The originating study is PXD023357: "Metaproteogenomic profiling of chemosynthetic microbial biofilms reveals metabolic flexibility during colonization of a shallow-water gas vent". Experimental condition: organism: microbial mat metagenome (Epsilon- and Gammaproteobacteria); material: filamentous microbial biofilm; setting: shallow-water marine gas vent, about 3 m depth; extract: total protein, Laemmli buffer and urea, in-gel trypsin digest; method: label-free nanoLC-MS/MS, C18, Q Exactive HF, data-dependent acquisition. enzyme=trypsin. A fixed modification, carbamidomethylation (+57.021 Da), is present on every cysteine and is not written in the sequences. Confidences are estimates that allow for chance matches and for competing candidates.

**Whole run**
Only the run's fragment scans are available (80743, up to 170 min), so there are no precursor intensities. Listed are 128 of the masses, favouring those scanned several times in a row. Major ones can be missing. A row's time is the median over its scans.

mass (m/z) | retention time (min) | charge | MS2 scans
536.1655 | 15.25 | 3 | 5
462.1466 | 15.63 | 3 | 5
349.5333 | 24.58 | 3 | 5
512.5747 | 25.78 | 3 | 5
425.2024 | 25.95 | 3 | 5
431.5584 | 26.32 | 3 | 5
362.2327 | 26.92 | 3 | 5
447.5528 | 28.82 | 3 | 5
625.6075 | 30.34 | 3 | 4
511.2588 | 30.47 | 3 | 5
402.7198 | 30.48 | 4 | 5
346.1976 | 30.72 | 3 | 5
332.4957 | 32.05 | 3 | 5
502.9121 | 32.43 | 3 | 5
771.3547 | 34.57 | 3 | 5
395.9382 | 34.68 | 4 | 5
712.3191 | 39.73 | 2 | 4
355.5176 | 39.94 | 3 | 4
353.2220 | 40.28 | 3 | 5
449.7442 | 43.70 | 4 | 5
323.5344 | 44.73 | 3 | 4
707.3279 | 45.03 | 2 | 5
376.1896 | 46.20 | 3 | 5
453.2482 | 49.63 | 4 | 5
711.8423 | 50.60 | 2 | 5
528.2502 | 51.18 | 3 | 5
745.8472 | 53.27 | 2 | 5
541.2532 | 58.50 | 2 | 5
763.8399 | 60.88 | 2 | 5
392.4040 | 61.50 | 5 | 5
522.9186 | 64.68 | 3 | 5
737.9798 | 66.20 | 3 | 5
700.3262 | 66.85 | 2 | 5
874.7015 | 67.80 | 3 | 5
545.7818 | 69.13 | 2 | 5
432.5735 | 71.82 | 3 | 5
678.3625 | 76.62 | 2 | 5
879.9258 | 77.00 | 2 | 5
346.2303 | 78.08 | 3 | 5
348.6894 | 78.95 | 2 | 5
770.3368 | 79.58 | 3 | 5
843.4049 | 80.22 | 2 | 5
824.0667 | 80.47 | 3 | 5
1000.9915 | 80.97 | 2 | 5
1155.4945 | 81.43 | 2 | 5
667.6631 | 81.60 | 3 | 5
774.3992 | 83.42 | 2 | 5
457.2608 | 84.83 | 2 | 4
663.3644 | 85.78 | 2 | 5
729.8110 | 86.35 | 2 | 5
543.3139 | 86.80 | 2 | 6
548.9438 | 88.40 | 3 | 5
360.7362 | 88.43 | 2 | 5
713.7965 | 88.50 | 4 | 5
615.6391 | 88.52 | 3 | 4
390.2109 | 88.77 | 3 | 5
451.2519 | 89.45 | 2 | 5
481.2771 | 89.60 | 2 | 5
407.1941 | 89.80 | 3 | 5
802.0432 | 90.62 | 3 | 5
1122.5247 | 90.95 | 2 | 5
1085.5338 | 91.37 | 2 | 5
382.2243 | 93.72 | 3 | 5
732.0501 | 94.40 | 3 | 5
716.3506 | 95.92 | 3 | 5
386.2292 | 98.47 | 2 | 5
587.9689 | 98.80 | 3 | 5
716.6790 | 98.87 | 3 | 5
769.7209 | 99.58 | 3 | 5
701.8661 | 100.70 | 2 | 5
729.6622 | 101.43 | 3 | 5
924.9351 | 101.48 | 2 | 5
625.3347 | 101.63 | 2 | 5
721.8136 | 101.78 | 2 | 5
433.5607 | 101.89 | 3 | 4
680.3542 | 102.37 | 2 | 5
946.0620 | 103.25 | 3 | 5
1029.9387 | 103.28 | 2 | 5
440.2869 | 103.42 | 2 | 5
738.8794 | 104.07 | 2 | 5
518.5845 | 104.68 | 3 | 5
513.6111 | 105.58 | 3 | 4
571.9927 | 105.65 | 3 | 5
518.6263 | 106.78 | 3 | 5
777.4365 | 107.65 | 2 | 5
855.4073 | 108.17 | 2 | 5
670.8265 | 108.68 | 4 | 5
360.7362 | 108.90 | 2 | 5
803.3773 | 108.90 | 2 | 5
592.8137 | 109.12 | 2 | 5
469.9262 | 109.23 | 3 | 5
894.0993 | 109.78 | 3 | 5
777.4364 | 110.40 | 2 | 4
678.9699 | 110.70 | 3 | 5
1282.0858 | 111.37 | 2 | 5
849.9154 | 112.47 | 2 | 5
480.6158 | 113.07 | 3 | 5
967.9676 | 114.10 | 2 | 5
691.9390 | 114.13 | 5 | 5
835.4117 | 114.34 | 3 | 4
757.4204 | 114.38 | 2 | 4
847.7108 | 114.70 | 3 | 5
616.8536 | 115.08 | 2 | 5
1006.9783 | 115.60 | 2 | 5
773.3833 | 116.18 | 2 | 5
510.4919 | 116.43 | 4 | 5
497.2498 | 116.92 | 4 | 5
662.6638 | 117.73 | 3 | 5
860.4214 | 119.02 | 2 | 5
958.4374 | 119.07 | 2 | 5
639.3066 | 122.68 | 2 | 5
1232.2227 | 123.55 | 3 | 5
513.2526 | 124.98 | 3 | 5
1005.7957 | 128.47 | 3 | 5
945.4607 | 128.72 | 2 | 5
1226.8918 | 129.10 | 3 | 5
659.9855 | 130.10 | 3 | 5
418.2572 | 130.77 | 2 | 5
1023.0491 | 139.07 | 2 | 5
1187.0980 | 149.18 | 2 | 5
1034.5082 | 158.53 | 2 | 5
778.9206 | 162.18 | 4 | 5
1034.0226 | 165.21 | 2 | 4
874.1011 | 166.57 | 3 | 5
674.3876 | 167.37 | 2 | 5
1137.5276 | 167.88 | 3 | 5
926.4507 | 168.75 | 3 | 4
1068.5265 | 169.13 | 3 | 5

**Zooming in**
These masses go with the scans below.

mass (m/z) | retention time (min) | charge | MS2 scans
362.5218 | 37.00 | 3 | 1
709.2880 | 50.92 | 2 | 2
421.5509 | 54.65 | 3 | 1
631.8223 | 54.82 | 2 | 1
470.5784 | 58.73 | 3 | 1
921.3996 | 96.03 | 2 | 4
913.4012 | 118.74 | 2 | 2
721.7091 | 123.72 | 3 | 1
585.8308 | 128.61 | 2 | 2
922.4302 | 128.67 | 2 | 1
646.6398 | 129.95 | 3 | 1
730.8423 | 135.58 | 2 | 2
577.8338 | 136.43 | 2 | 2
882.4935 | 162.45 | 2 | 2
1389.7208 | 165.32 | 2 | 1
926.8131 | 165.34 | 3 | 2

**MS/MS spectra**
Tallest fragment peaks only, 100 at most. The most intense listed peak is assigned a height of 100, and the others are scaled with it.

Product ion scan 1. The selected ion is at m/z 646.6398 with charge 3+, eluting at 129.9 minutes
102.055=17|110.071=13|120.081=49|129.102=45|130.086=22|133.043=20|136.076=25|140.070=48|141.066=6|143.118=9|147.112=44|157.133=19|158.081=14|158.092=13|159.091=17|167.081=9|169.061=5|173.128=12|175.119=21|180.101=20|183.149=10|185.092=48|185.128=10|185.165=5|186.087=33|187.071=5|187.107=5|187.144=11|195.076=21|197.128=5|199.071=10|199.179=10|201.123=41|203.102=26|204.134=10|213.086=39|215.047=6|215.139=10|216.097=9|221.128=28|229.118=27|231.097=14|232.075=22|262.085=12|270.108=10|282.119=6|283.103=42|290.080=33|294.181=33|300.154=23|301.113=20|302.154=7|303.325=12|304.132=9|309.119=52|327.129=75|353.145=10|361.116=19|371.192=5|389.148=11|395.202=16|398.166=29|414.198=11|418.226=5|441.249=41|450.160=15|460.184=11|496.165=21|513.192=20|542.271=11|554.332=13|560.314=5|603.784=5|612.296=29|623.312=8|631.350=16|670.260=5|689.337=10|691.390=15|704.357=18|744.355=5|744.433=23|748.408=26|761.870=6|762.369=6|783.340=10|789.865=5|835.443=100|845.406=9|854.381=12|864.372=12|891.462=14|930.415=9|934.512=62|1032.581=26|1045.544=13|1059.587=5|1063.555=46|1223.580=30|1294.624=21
Leading candidate: ETNADLACEVSGHIFFK, almost certain
Ions assigned: 102.055 is a1, 110.071 is immonium H, 120.081 is immonium F, 129.102 is y1-H2O, 130.086 is y1-NH3, 133.043 is immonium C(cam), 147.112 is y1, 157.133 is int(LA-CO), 158.092 is int(NA-CO), 185.128 is int(LA), 186.087 is int(NA), 187.071 is int(AD), 187.107 is int(VS), 201.123 is int(DL-CO), 203.102 is a2, 213.086 is b2-H2O, 216.097 is int(TN), 221.128 is y3++, 229.118 is int(DL), 231.097 is b2, 232.075 is int(AC), 262.085 is int(CE-CO), 282.119 is int(SGH), 290.080 is int(CE), 294.181 is y2, 300.154 is int(ADL), 301.113 is int(NAD), 327.129 is b3-H2O, 361.116 is int(ACE), 371.192 is int(ADLA), 389.148 is int(CEV), 395.202 is int(SGHI), 398.166 is b4-H2O, 414.198 is int(NADL), 418.226 is y7++, 441.249 is y3, 460.184 is int(DLAC), 513.192 is b5-H2O, 554.332 is y4, 603.784 is y10-NH3++, 612.296 is y10++, 691.390 is y5, 704.357 is y12++, 748.408 is y6, 761.870 is y13++, 762.369 is y13++ 13C, 835.443 is y7, 845.406 is y15-H2O++, 934.512 is y8, 1045.544 is y9-H2O, 1063.555 is y9, 1223.580 is y10, 1294.624 is y11

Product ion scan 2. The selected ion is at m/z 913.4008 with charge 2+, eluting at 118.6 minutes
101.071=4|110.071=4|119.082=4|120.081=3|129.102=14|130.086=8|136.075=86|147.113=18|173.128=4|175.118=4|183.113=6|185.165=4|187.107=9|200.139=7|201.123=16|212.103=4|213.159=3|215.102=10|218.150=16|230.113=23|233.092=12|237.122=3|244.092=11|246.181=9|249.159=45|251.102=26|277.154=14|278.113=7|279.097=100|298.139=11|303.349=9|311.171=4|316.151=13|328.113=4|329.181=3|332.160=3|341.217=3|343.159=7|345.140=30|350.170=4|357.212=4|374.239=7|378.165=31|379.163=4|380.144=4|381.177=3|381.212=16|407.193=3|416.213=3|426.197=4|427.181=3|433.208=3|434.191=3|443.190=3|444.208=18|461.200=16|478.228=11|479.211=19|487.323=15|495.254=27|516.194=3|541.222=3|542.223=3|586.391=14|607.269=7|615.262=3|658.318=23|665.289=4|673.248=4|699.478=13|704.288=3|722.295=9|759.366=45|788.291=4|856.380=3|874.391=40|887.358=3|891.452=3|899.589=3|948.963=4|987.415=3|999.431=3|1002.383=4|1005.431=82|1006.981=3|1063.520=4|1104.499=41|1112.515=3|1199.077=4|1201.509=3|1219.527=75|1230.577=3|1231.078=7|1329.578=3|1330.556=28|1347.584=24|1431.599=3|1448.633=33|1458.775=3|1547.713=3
Leading candidate: YDVSQEVMDTYNYAK, almost certain
Ions assigned: 101.071 is immonium Q, 129.102 is y1-H2O, 130.086 is y1-NH3, 136.075 is immonium Y, 147.113 is y1, 187.107 is int(VS), 200.139 is y2-H2O, 201.123 is y2-NH3, 215.102 is int(DV), 218.150 is y2, 251.102 is a2, 278.113 is int(YN), 279.097 is b2, 345.140 is int(SQE), 350.170 is a3, 378.165 is b3, 379.163 is int(TYN), 380.144 is int(DTY), 381.212 is y3, 444.208 is int(VSQE), 478.228 is y4-NH3, 495.254 is y4, 542.223 is int(TYNY), 658.318 is y5, 704.288 is b6-H2O, 722.295 is b6, 759.366 is y6, 856.380 is y7-H2O, 874.391 is y7, 987.415 is y8-H2O, 1005.431 is y8, 1104.499 is y9, 1431.599 is y12-NH3, 1448.633 is y12, 1547.713 is y13

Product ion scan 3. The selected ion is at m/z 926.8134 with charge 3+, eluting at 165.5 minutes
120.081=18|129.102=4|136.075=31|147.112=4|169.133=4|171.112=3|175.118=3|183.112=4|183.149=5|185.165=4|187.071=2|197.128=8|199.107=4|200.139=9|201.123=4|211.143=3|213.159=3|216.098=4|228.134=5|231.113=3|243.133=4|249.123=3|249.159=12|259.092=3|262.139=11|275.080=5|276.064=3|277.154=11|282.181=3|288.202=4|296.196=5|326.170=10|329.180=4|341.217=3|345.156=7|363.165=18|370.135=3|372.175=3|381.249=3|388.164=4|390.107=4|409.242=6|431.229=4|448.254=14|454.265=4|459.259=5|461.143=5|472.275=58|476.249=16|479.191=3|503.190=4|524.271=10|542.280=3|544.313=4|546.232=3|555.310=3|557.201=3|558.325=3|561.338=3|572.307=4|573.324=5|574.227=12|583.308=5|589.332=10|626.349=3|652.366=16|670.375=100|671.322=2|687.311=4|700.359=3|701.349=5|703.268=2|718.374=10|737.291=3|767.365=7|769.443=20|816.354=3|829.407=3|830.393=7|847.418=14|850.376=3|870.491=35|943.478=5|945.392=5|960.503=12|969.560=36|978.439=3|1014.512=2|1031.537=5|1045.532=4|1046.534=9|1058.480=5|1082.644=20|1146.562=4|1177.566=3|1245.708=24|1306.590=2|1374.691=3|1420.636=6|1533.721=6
Leading candidate: FTNLLEEIADCNIYIVTVPTPIDK, almost certain
Ions assigned: 120.081 is immonium F, 129.102 is y1-H2O, 136.075 is immonium Y, 147.112 is y1, 169.133 is int(VP-CO), 171.112 is int(PT-CO), 183.112 is int(VT-H2O), 183.149 is int(PI-CO), 185.165 is int(IV-CO), 187.071 is int(AD), 197.128 is int(VP), 199.107 is int(PT), 200.139 is int(NL-CO), 201.123 is int(VT), 211.143 is int(PI), 213.159 is int(IV), 216.098 is int(TN), 228.134 is int(NL), 231.113 is b2-H2O, 243.133 is int(LE), 249.123 is b2, 249.159 is int(IY-CO), 259.092 is int(EE), 262.139 is y2, 275.080 is int(CN), 276.064 is int(DC), 277.154 is int(IY), 326.170 is int(PID), 329.180 is int(TNL), 341.217 is int(NLL), 345.156 is b3-H2O, 363.165 is b3, 372.175 is int(LEE), 388.164 is int(CNI), 390.107 is int(DCN), 409.242 is int(PTPI), 448.254 is a4, 454.265 is y4-H2O, 461.143 is int(ADCN), 472.275 is y4, 476.249 is b4, 503.190 is int(DCNI), 524.271 is int(PTPID), 555.310 is y5-H2O, 561.338 is a5, 572.307 is b5-NH3, 573.324 is y5, 589.332 is b5, 652.366 is y6-H2O, 670.375 is y6, 700.359 is b6-H2O, 701.349 is b6-NH3, 718.374 is b6, 769.443 is y7, 829.407 is b7-H2O, 830.393 is b7-NH3, 847.418 is b7, 870.491 is y8, 943.478 is b8-NH3, 960.503 is b8, 969.560 is y9, 1014.512 is b9-NH3, 1031.537 is b9, 1082.644 is y10, 1146.562 is b10, 1245.708 is y11, 1306.590 is b11, 1420.636 is b12, 1533.721 is b13

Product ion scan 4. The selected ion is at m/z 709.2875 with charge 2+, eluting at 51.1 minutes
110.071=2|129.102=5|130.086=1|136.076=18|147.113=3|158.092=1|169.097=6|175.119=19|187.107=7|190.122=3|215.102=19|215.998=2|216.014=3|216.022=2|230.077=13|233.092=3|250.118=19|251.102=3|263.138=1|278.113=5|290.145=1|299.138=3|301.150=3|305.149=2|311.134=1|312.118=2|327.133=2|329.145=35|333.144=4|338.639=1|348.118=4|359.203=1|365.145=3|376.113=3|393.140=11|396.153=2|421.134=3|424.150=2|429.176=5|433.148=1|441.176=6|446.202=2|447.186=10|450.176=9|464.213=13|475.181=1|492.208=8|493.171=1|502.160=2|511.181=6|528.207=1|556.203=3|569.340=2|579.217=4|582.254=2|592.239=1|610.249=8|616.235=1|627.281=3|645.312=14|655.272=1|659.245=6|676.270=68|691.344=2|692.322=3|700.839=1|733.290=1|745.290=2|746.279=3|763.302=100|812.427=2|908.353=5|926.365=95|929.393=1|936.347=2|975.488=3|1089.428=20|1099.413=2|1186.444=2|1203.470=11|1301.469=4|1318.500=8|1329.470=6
Leading candidate: VDNYYSPECDR, almost certain
Ions assigned: 136.076 is immonium Y, 158.092 is y1-NH3, 175.119 is y1, 187.107 is a2, 215.102 is b2, 230.077 is int(DN), 233.092 is int(YS-H2O), 250.118 is int(NY-CO), 251.102 is int(YS), 278.113 is int(NY), 290.145 is y2, 299.138 is int(YY-CO), 301.150 is a3, 311.134 is b3-H2O, 312.118 is b3-NH3, 327.133 is int(YY), 329.145 is b3, 338.639 is y5++, 393.140 is int(DNY), 433.148 is y3-NH3, 441.176 is int(NYY), 450.176 is y3, 464.213 is a4, 475.181 is b4-NH3, 492.208 is b4, 502.160 is int(PECD), 528.207 is int(NYYS), 556.203 is int(DNYY), 579.217 is y4, 627.281 is a5, 655.272 is b5, 659.245 is y5-NH3, 676.270 is y5, 745.290 is y6-H2O, 746.279 is y6-NH3, 763.302 is y6, 908.353 is y7-H2O, 926.365 is y7, 1089.428 is y8, 1186.444 is y9-NH3, 1203.470 is y9, 1301.469 is y10-NH3, 1318.500 is y10

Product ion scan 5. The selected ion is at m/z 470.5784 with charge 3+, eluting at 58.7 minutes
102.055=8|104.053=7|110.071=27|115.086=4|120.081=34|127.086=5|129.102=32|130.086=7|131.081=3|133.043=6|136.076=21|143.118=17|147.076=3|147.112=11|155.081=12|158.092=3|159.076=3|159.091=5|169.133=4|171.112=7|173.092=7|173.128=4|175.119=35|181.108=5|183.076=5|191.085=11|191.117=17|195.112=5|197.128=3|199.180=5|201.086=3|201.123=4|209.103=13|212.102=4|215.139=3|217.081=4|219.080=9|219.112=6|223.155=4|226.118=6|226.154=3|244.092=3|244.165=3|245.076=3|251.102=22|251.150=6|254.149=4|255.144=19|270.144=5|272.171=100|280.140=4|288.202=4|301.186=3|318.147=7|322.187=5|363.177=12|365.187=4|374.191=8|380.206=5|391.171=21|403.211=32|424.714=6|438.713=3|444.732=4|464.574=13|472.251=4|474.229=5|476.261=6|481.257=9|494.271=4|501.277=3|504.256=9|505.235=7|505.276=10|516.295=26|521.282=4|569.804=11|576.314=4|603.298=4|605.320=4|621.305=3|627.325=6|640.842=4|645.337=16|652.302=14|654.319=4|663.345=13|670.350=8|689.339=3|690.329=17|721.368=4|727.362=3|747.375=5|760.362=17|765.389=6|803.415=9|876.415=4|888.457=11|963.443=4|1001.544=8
Leading candidate: EAAHLKDELMPR, almost certain
Ions assigned: 102.055 is a1, 104.053 is immonium M, 110.071 is immonium H, 158.092 is y1-NH3, 173.092 is a2, 175.119 is y1, 181.108 is int(AH-CO), 183.076 is b2-H2O, 201.086 is b2, 209.103 is int(AH), 217.081 is int(DE-CO), 223.155 is int(HL-CO), 245.076 is int(DE), 251.150 is int(HL), 255.144 is y2-NH3, 272.171 is y2, 280.140 is int(AAH), 322.187 is int(AHL), 374.191 is b7-H2O++, 380.206 is y9+++, 391.171 is b4-H2O, 403.211 is y3, 438.713 is b8-H2O++, 444.732 is y7++, 464.574 is parent-H2O+++, 494.271 is int(HLKD), 501.277 is y8++, 504.256 is b9++, 516.295 is y4, 569.804 is y9++, 605.320 is y10++, 627.325 is y5-H2O, 640.842 is y11++, 645.337 is y5, 747.375 is b7-H2O, 760.362 is y6, 765.389 is b7, 876.415 is b8-H2O, 888.457 is y7, 1001.544 is y8

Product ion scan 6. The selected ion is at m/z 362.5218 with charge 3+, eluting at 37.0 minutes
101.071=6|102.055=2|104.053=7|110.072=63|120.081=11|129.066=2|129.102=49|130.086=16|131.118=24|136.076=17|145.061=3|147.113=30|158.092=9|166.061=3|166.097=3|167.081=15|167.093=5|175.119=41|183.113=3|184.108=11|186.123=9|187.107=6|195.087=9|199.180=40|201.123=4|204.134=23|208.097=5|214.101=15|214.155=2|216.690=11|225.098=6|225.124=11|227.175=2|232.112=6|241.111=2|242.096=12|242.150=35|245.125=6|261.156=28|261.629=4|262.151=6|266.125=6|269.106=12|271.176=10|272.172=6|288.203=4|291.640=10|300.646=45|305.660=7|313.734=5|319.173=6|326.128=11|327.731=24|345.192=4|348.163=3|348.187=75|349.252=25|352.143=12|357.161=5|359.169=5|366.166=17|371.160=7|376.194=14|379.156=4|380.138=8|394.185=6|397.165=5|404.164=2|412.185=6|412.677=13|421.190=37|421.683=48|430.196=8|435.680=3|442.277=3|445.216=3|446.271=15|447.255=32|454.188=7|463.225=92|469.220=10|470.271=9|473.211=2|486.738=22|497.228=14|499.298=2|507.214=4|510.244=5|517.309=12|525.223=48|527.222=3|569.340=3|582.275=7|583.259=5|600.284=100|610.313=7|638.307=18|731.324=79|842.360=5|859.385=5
Leading candidate: ILQMHSNSR, almost certain
Ions assigned: 101.071 is immonium Q, 104.053 is immonium M, 110.072 is immonium H, 158.092 is y1-NH3, 175.119 is y1, 199.180 is a2, 214.155 is int(LQ-CO), 225.098 is int(HS), 227.175 is b2, 241.111 is int(MH-CO), 242.150 is int(LQ), 245.125 is y2-NH3, 262.151 is y2, 269.106 is int(MH), 291.640 is y5-H2O++, 300.646 is y5++, 357.161 is y6-H2O++, 359.169 is y3-NH3, 366.166 is y6++, 376.194 is y3, 397.165 is int(QMH), 421.190 is y7-H2O++, 421.683 is y7-NH3++, 430.196 is y7++, 445.216 is y4-H2O, 463.225 is y4, 486.738 is y8++, 582.275 is y5-H2O, 583.259 is y5-NH3, 600.284 is y5, 731.324 is y6, 842.360 is y7-NH3, 859.385 is y7

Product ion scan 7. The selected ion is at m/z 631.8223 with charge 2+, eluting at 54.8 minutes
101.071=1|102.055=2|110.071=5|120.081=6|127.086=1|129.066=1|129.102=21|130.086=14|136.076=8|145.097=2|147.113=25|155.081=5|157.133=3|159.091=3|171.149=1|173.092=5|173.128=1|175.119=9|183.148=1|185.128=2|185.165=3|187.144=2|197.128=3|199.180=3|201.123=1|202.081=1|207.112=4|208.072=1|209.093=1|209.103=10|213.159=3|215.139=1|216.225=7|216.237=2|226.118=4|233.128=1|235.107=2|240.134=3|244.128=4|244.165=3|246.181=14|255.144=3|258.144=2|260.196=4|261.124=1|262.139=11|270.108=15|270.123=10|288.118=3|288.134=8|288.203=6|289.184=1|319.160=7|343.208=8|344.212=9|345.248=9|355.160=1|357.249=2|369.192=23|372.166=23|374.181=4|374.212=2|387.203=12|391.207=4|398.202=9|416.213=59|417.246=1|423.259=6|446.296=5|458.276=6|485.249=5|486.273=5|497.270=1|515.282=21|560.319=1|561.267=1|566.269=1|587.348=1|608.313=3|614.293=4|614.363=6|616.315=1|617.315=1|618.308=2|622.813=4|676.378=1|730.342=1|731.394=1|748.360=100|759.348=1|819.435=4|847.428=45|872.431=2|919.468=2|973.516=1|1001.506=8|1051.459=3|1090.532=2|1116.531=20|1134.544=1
Leading candidate: AYRIEDVPGDK, almost certain
Ions assigned: 102.055 is immonium E, 127.086 is int(PG-CO), 129.102 is y1-H2O, 130.086 is y1-NH3, 136.076 is immonium Y, 147.113 is y1, 155.081 is int(PG), 197.128 is int(VP), 207.112 is a2, 235.107 is b2, 244.128 is y2-H2O, 258.144 is y5++, 262.139 is y2, 270.108 is int(PGD), 319.160 is y3, 374.181 is b3-NH3, 391.207 is b3, 398.202 is y4-H2O, 416.213 is y4, 497.270 is y5-H2O, 515.282 is y5, 622.813 is parent-H2O++, 748.360 is b6, 759.348 is y7, 819.435 is a7, 847.428 is b7, 872.431 is y8, 1001.506 is b9, 1116.531 is b10

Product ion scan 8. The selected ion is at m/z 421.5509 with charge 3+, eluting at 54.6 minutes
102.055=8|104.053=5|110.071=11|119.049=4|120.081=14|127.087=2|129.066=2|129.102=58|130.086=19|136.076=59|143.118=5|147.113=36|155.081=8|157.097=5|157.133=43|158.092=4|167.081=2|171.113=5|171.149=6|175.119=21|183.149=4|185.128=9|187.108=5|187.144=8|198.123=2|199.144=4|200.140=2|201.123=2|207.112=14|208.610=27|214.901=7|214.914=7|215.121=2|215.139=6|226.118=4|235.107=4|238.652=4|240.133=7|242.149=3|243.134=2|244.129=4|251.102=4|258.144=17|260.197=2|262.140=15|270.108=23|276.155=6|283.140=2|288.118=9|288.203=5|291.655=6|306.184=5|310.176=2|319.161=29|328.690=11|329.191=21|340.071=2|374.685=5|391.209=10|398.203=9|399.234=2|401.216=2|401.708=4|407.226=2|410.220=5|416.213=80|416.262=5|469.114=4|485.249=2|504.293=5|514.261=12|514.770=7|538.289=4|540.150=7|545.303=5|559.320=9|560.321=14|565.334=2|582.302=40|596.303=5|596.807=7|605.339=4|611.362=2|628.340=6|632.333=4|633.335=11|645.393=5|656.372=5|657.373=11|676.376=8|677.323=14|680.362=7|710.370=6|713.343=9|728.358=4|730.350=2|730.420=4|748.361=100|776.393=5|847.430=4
Same neutral mass as scan 7, in a different charge state and at about the same time. The peaks in common include scan 7's b3, b6, b7, y1, y2, y3, y4 and y5++.
Leading candidate: AYRIEDVPGDK, almost certain
Ions assigned: 102.055 is immonium E, 127.087 is int(PG-CO), 129.102 is y1-H2O, 130.086 is y1-NH3, 136.076 is immonium Y, 147.113 is y1, 155.081 is int(PG), 207.112 is a2, 208.610 is y4++, 215.139 is int(IE-CO), 235.107 is b2, 243.134 is int(IE), 244.129 is y2-H2O, 258.144 is y5++, 262.140 is y2, 270.108 is int(PGD), 319.161 is y3, 374.685 is b6++, 391.209 is b3, 398.203 is y4-H2O, 399.234 is int(RIE), 416.213 is y4, 504.293 is b4, 514.261 is int(RIED), 514.770 is y9++, 596.303 is y10++, 596.807 is y10++ 13C, 605.339 is a5, 633.335 is b5, 730.350 is b6-H2O, 748.361 is b6, 847.430 is b7

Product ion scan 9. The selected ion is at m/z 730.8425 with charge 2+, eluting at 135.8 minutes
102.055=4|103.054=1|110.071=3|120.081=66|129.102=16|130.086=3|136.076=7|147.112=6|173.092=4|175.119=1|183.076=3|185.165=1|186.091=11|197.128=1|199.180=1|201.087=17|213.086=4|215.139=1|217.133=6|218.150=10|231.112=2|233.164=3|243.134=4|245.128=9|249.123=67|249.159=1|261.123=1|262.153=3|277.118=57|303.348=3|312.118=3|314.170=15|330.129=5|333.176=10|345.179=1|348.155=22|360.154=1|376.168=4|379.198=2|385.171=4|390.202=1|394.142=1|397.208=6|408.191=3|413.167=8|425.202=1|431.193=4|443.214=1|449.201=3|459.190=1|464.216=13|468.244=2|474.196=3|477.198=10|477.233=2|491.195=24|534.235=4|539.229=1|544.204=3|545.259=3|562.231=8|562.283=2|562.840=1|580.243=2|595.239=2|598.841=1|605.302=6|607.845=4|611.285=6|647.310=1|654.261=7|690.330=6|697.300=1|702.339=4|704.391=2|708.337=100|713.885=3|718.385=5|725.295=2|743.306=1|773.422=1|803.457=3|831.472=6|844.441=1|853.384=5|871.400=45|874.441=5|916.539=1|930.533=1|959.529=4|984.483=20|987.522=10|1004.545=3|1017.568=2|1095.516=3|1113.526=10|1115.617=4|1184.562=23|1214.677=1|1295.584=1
Leading candidate: FEAELYPFMDAK, almost certain
Ions assigned: 102.055 is immonium E, 120.081 is immonium F, 129.102 is y1-H2O, 130.086 is y1-NH3, 136.076 is immonium Y, 147.112 is y1, 173.092 is int(EA-CO), 183.076 is int(EA-H2O), 201.087 is int(EA), 215.139 is int(EL-CO), 217.133 is int(PF-CO), 218.150 is y2, 243.134 is int(EL), 245.128 is int(PF), 249.123 is a2, 261.123 is int(YP), 277.118 is b2, 312.118 is int(EAE-H2O), 314.170 is int(AEL), 330.129 is int(EAE), 333.176 is y3, 348.155 is b3, 376.168 is int(PFM), 394.142 is int(FMD), 408.191 is int(YPF), 443.214 is int(EAEL), 449.201 is a4, 459.190 is b4-H2O, 464.216 is y4, 477.198 is b4, 477.233 is int(AELY), 491.195 is int(PFMD), 539.229 is int(YPFM), 562.231 is int(PFMDA), 611.285 is y5, 690.330 is y6-H2O, 708.337 is y6, 853.384 is y7-H2O, 871.400 is y7, 984.483 is y8, 1095.516 is y9-H2O, 1113.526 is y9, 1184.562 is y10, 1295.584 is y11-H2O

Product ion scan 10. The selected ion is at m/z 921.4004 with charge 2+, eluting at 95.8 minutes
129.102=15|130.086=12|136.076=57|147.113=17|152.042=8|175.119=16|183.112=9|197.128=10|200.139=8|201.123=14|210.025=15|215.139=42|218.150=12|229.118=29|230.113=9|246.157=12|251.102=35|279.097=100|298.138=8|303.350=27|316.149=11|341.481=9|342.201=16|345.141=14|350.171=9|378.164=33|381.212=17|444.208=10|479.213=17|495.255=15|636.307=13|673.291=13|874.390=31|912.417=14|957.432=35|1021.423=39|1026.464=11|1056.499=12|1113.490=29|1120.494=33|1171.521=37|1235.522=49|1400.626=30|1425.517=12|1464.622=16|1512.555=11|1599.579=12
Against scan 2, this peptide measures about 16.00 Da heavier. Recurring here: scan 2's b2, b3, y1, y2, y3, y4 and y7. Moved by the same mass: scan 2's y8 to 1021.423, y9 to 1120.494, y12 to 1464.622.
Leading candidate: YDVSQEVM[+15.9949]DTYNYAK, almost certain
Ions assigned: 129.102 is y1-H2O, 130.086 is y1-NH3, 136.076 is immonium Y, 147.113 is y1, 200.139 is y2-H2O, 201.123 is y2-NH3, 218.150 is y2, 229.118 is int(EV), 251.102 is a2, 279.097 is b2, 345.141 is int(SQE), 350.171 is a3, 378.164 is b3, 381.212 is y3, 444.208 is int(VSQE), 495.255 is y4, 874.390 is y7, 957.432 is y8-CH4SO, 1021.423 is y8, 1056.499 is y9-CH4SO, 1120.494 is y9, 1400.626 is y12-CH4SO, 1464.622 is y12

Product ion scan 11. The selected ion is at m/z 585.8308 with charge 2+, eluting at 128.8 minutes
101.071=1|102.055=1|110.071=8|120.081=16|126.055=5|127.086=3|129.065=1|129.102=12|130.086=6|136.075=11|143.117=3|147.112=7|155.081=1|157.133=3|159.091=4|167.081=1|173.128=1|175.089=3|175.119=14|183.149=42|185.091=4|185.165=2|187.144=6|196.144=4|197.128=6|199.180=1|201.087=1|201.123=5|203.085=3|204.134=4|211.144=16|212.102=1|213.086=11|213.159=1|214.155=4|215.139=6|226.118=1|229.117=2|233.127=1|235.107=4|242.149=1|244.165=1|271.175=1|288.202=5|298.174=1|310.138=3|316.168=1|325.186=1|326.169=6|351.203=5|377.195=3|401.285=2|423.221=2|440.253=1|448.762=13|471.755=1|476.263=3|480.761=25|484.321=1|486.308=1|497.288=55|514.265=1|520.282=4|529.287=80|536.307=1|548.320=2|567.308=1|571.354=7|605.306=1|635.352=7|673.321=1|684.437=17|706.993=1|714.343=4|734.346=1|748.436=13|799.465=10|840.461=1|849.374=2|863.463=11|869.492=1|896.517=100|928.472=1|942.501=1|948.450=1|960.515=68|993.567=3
Leading candidate: LPPDLSM[+15.9949]IIR, almost certain
Ions assigned: 173.128 is int(LS-CO), 175.119 is y1, 183.149 is a2, 185.091 is int(PD-CO), 201.123 is int(LS), 211.144 is b2, 213.086 is int(PD), 229.117 is int(DL), 271.175 is y2-NH3, 288.202 is y2, 310.138 is int(PPD), 326.169 is int(PDL), 401.285 is y3, 423.221 is b4, 448.762 is y8-CH4SO++, 471.755 is y8-H2O++, 480.761 is y8++, 484.321 is y4-CH4SO, 497.288 is y9-CH4SO++, 520.282 is y9-H2O++, 529.287 is y9++, 536.307 is b5, 548.320 is y4, 571.354 is y5-CH4SO, 635.352 is y5, 673.321 is int(PDLSM[+15.9949]I), 684.437 is y6-CH4SO, 748.436 is y6, 799.465 is y7-CH4SO, 863.463 is y7, 896.517 is y8-CH4SO, 942.501 is y8-H2O, 960.515 is y8, 993.567 is y9-CH4SO

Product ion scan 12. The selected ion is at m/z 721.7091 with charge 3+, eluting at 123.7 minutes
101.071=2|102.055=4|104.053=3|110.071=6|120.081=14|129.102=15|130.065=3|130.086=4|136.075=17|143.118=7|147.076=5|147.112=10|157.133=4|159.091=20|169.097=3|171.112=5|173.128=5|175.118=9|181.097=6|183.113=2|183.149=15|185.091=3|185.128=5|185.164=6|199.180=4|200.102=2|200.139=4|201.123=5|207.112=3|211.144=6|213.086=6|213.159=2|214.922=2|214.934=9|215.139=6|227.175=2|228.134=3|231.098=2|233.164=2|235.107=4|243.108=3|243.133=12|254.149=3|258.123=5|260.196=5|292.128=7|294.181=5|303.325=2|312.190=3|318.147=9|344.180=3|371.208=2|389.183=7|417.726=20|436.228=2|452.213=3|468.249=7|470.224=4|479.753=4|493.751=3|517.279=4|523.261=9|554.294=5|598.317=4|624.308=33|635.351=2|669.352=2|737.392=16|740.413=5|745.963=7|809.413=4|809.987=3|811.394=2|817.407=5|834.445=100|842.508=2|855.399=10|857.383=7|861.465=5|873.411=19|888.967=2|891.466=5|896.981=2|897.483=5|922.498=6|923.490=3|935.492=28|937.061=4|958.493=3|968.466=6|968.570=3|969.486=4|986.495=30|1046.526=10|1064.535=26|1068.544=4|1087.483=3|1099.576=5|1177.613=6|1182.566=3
Leading candidate: GLM[+15.9949]AKPDGSIIETPITSNFR, almost certain
Ions assigned: 102.055 is immonium E, 104.053 is immonium M, 120.081 is immonium F, 143.118 is a2, 171.112 is b2, 173.128 is int(SI-CO), 175.118 is y1, 183.113 is int(SI-H2O), 183.149 is int(PI-CO), 185.091 is int(PD-CO), 199.180 is int(II-CO), 200.139 is int(AK), 201.123 is int(SI), 211.144 is int(PI), 213.086 is int(PD), 215.139 is int(IT), 227.175 is int(II), 231.098 is int(ET), 243.133 is int(IE), 254.149 is b3-CH4SO, 294.181 is int(TPI-H2O), 312.190 is int(TPI), 318.147 is b3, 344.180 is int(IET), 389.183 is b4, 417.726 is y7++, 436.228 is y3, 468.249 is y8++, 470.224 is int(PDGSI), 493.751 is b10++, 517.279 is b5, 523.261 is y4, 624.308 is y5, 737.392 is y6, 809.413 is b9-CH4SO, 834.445 is y7, 855.399 is b9-H2O, 873.411 is b9, 922.498 is b10-CH4SO, 923.490 is y17++, 935.492 is y8, 986.495 is b10, 1046.526 is y9-H2O, 1064.535 is y9, 1099.576 is b11, 1177.613 is y10

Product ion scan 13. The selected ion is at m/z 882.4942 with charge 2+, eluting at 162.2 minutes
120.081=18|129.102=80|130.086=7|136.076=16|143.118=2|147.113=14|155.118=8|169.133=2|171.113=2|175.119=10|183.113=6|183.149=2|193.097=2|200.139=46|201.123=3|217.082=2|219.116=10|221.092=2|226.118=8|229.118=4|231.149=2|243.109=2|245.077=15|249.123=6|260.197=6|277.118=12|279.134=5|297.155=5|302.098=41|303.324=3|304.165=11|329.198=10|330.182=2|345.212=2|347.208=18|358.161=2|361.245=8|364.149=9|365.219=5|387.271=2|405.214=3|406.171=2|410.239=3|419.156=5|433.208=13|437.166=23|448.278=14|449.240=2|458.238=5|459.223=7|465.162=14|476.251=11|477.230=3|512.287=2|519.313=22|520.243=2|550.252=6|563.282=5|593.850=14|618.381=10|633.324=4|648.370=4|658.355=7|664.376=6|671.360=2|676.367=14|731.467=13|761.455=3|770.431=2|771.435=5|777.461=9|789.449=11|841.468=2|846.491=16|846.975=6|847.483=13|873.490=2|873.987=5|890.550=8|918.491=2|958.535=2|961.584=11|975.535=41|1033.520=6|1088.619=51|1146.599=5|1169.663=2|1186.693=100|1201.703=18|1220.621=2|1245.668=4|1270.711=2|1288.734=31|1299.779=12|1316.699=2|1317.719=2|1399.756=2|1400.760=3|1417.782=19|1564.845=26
Leading candidate: no peptide assigned

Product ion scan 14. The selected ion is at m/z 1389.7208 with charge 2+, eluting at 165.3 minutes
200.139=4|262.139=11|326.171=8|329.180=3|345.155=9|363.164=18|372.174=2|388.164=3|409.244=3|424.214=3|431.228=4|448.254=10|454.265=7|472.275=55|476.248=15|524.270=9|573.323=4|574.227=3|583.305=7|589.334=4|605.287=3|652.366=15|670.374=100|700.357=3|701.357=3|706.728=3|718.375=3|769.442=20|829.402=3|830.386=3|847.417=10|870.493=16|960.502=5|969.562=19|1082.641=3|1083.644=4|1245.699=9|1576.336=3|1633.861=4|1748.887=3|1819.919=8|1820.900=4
The same neutral mass as scan 3, at another charge and at about the same time. The peaks in common include scan 3's y4, y5, y6, y7, y8, y9, y10 and y11.
Leading candidate: FTNLLEEIADCNIYIVTVPTPIDK, almost certain
Ions assigned: 262.139 is y2, 326.171 is int(PID), 329.180 is int(TNL), 345.155 is b3-H2O, 363.164 is b3, 372.174 is int(LEE), 388.164 is int(CNI), 409.244 is int(PTPI), 448.254 is a4, 454.265 is y4-H2O, 472.275 is y4, 476.248 is b4, 524.270 is int(PTPID), 573.323 is y5, 589.334 is b5, 652.366 is y6-H2O, 670.374 is y6, 700.357 is b6-H2O, 718.375 is b6, 769.442 is y7, 829.402 is b7-H2O, 830.386 is b7-NH3, 847.417 is b7, 870.493 is y8, 960.502 is b8, 969.562 is y9, 1082.641 is y10, 1083.644 is y10 13C, 1245.699 is y11

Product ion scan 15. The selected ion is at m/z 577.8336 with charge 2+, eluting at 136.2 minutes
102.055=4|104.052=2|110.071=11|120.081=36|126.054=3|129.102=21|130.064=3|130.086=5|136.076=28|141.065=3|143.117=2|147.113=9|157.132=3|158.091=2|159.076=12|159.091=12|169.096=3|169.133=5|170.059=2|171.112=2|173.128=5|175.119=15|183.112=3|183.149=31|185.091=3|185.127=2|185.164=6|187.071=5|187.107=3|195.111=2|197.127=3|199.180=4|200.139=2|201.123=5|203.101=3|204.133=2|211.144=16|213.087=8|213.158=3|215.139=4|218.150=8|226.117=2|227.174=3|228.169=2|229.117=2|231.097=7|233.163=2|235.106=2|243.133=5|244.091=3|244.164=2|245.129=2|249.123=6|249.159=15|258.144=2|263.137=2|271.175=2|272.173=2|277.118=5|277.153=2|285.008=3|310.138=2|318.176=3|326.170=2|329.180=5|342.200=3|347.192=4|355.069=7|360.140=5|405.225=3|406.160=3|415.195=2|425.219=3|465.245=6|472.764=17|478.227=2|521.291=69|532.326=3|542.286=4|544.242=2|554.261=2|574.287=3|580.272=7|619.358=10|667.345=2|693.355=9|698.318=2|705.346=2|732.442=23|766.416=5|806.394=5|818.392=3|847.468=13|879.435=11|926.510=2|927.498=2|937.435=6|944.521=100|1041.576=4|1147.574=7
Relative to scan 11, the neutral mass is about 15.99 Da lighter. Recurring here: scan 11's b2 and y1. Moved by the same mass: scan 11's y4 to 532.326, y5 to 619.358, y6 to 732.442, y7 to 847.468, y8 to 944.521.
Leading candidate: LPPDLSMIIR, almost certain
Ions assigned: 104.052 is immonium M, 158.091 is y1-NH3, 173.128 is int(LS-CO), 175.119 is y1, 183.112 is int(LS-H2O), 183.149 is a2, 185.091 is int(PD-CO), 195.111 is int(PP), 199.180 is int(II-CO), 201.123 is int(LS), 211.144 is b2, 213.087 is int(PD), 227.174 is int(II), 229.117 is int(DL), 245.129 is int(MI), 271.175 is y2-NH3, 310.138 is int(PPD), 326.170 is int(PDL), 472.764 is y8++, 521.291 is y9++, 532.326 is y4, 544.242 is int(PDLSM), 619.358 is y5, 732.442 is y6, 847.468 is y7, 926.510 is y8-H2O, 927.498 is y8-NH3, 944.521 is y8, 1041.576 is y9

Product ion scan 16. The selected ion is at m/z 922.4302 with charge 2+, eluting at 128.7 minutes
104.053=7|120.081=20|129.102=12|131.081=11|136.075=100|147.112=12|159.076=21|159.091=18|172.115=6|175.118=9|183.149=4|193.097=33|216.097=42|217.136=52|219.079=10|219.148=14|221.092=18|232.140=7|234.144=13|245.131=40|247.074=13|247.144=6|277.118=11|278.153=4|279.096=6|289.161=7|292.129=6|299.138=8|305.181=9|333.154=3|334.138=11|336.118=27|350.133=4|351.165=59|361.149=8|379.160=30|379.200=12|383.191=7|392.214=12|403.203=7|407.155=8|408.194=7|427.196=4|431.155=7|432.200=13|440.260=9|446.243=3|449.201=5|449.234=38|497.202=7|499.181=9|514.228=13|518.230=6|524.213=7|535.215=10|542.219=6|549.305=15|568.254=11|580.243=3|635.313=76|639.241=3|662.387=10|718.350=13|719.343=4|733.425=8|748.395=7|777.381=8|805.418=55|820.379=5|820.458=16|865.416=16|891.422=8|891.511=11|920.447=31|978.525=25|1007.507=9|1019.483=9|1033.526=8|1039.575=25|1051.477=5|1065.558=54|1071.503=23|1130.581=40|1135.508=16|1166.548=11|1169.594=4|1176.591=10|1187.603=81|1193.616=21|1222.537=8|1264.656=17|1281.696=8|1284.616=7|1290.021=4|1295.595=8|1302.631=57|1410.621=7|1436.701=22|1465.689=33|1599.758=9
Leading candidate: SAGYYN[+0.9840]GPIDGIWGSASK, almost certain
Ions assigned: 129.102 is y1-H2O, 131.081 is a2, 136.075 is immonium Y, 147.112 is y1, 159.076 is b2, 159.091 is immonium W, 193.097 is int(GY-CO), 216.097 is b3, 221.092 is int(GY), 234.144 is y2, 279.096 is int(YN[+0.9840]), 292.129 is int(AGY), 305.181 is y3, 336.118 is int(YN[+0.9840]G), 351.165 is a4, 361.149 is b4-H2O, 379.160 is b4, 383.191 is int(N[+0.9840]GPI), 392.214 is y4, 449.234 is y5, 499.181 is int(GYYN[+0.9840]), 514.228 is a5, 524.213 is b5-H2O, 542.219 is b5, 635.313 is y6, 639.241 is b6-H2O, 748.395 is y7, 805.418 is y8, 920.447 is y9, 1033.526 is y10, 1130.581 is y11, 1169.594 is y12-H2O, 1187.603 is y12, 1284.616 is y13-H2O, 1302.631 is y13, 1465.689 is y14

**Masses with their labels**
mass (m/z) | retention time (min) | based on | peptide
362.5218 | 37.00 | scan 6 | ILQMHSNSR
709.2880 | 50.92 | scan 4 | VDNYYSPECDR
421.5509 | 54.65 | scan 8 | AYRIEDVPGDK
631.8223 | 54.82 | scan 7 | AYRIEDVPGDK
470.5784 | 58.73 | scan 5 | EAAHLKDELMPR
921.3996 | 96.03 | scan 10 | YDVSQEVM[+15.9949]DTYNYAK
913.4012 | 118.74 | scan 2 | YDVSQEVMDTYNYAK
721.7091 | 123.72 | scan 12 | GLM[+15.9949]AKPDGSIIETPITSNFR
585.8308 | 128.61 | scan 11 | LPPDLSM[+15.9949]IIR
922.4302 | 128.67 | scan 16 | SAGYYN[+0.9840]GPIDGIWGSASK
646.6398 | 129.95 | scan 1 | ETNADLACEVSGHIFFK
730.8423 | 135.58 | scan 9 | FEAELYPFMDAK
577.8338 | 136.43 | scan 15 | LPPDLSMIIR
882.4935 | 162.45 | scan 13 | no label
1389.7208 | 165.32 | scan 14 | FTNLLEEIADCNIYIVTVPTPIDK
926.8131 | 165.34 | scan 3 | FTNLLEEIADCNIYIVTVPTPIDK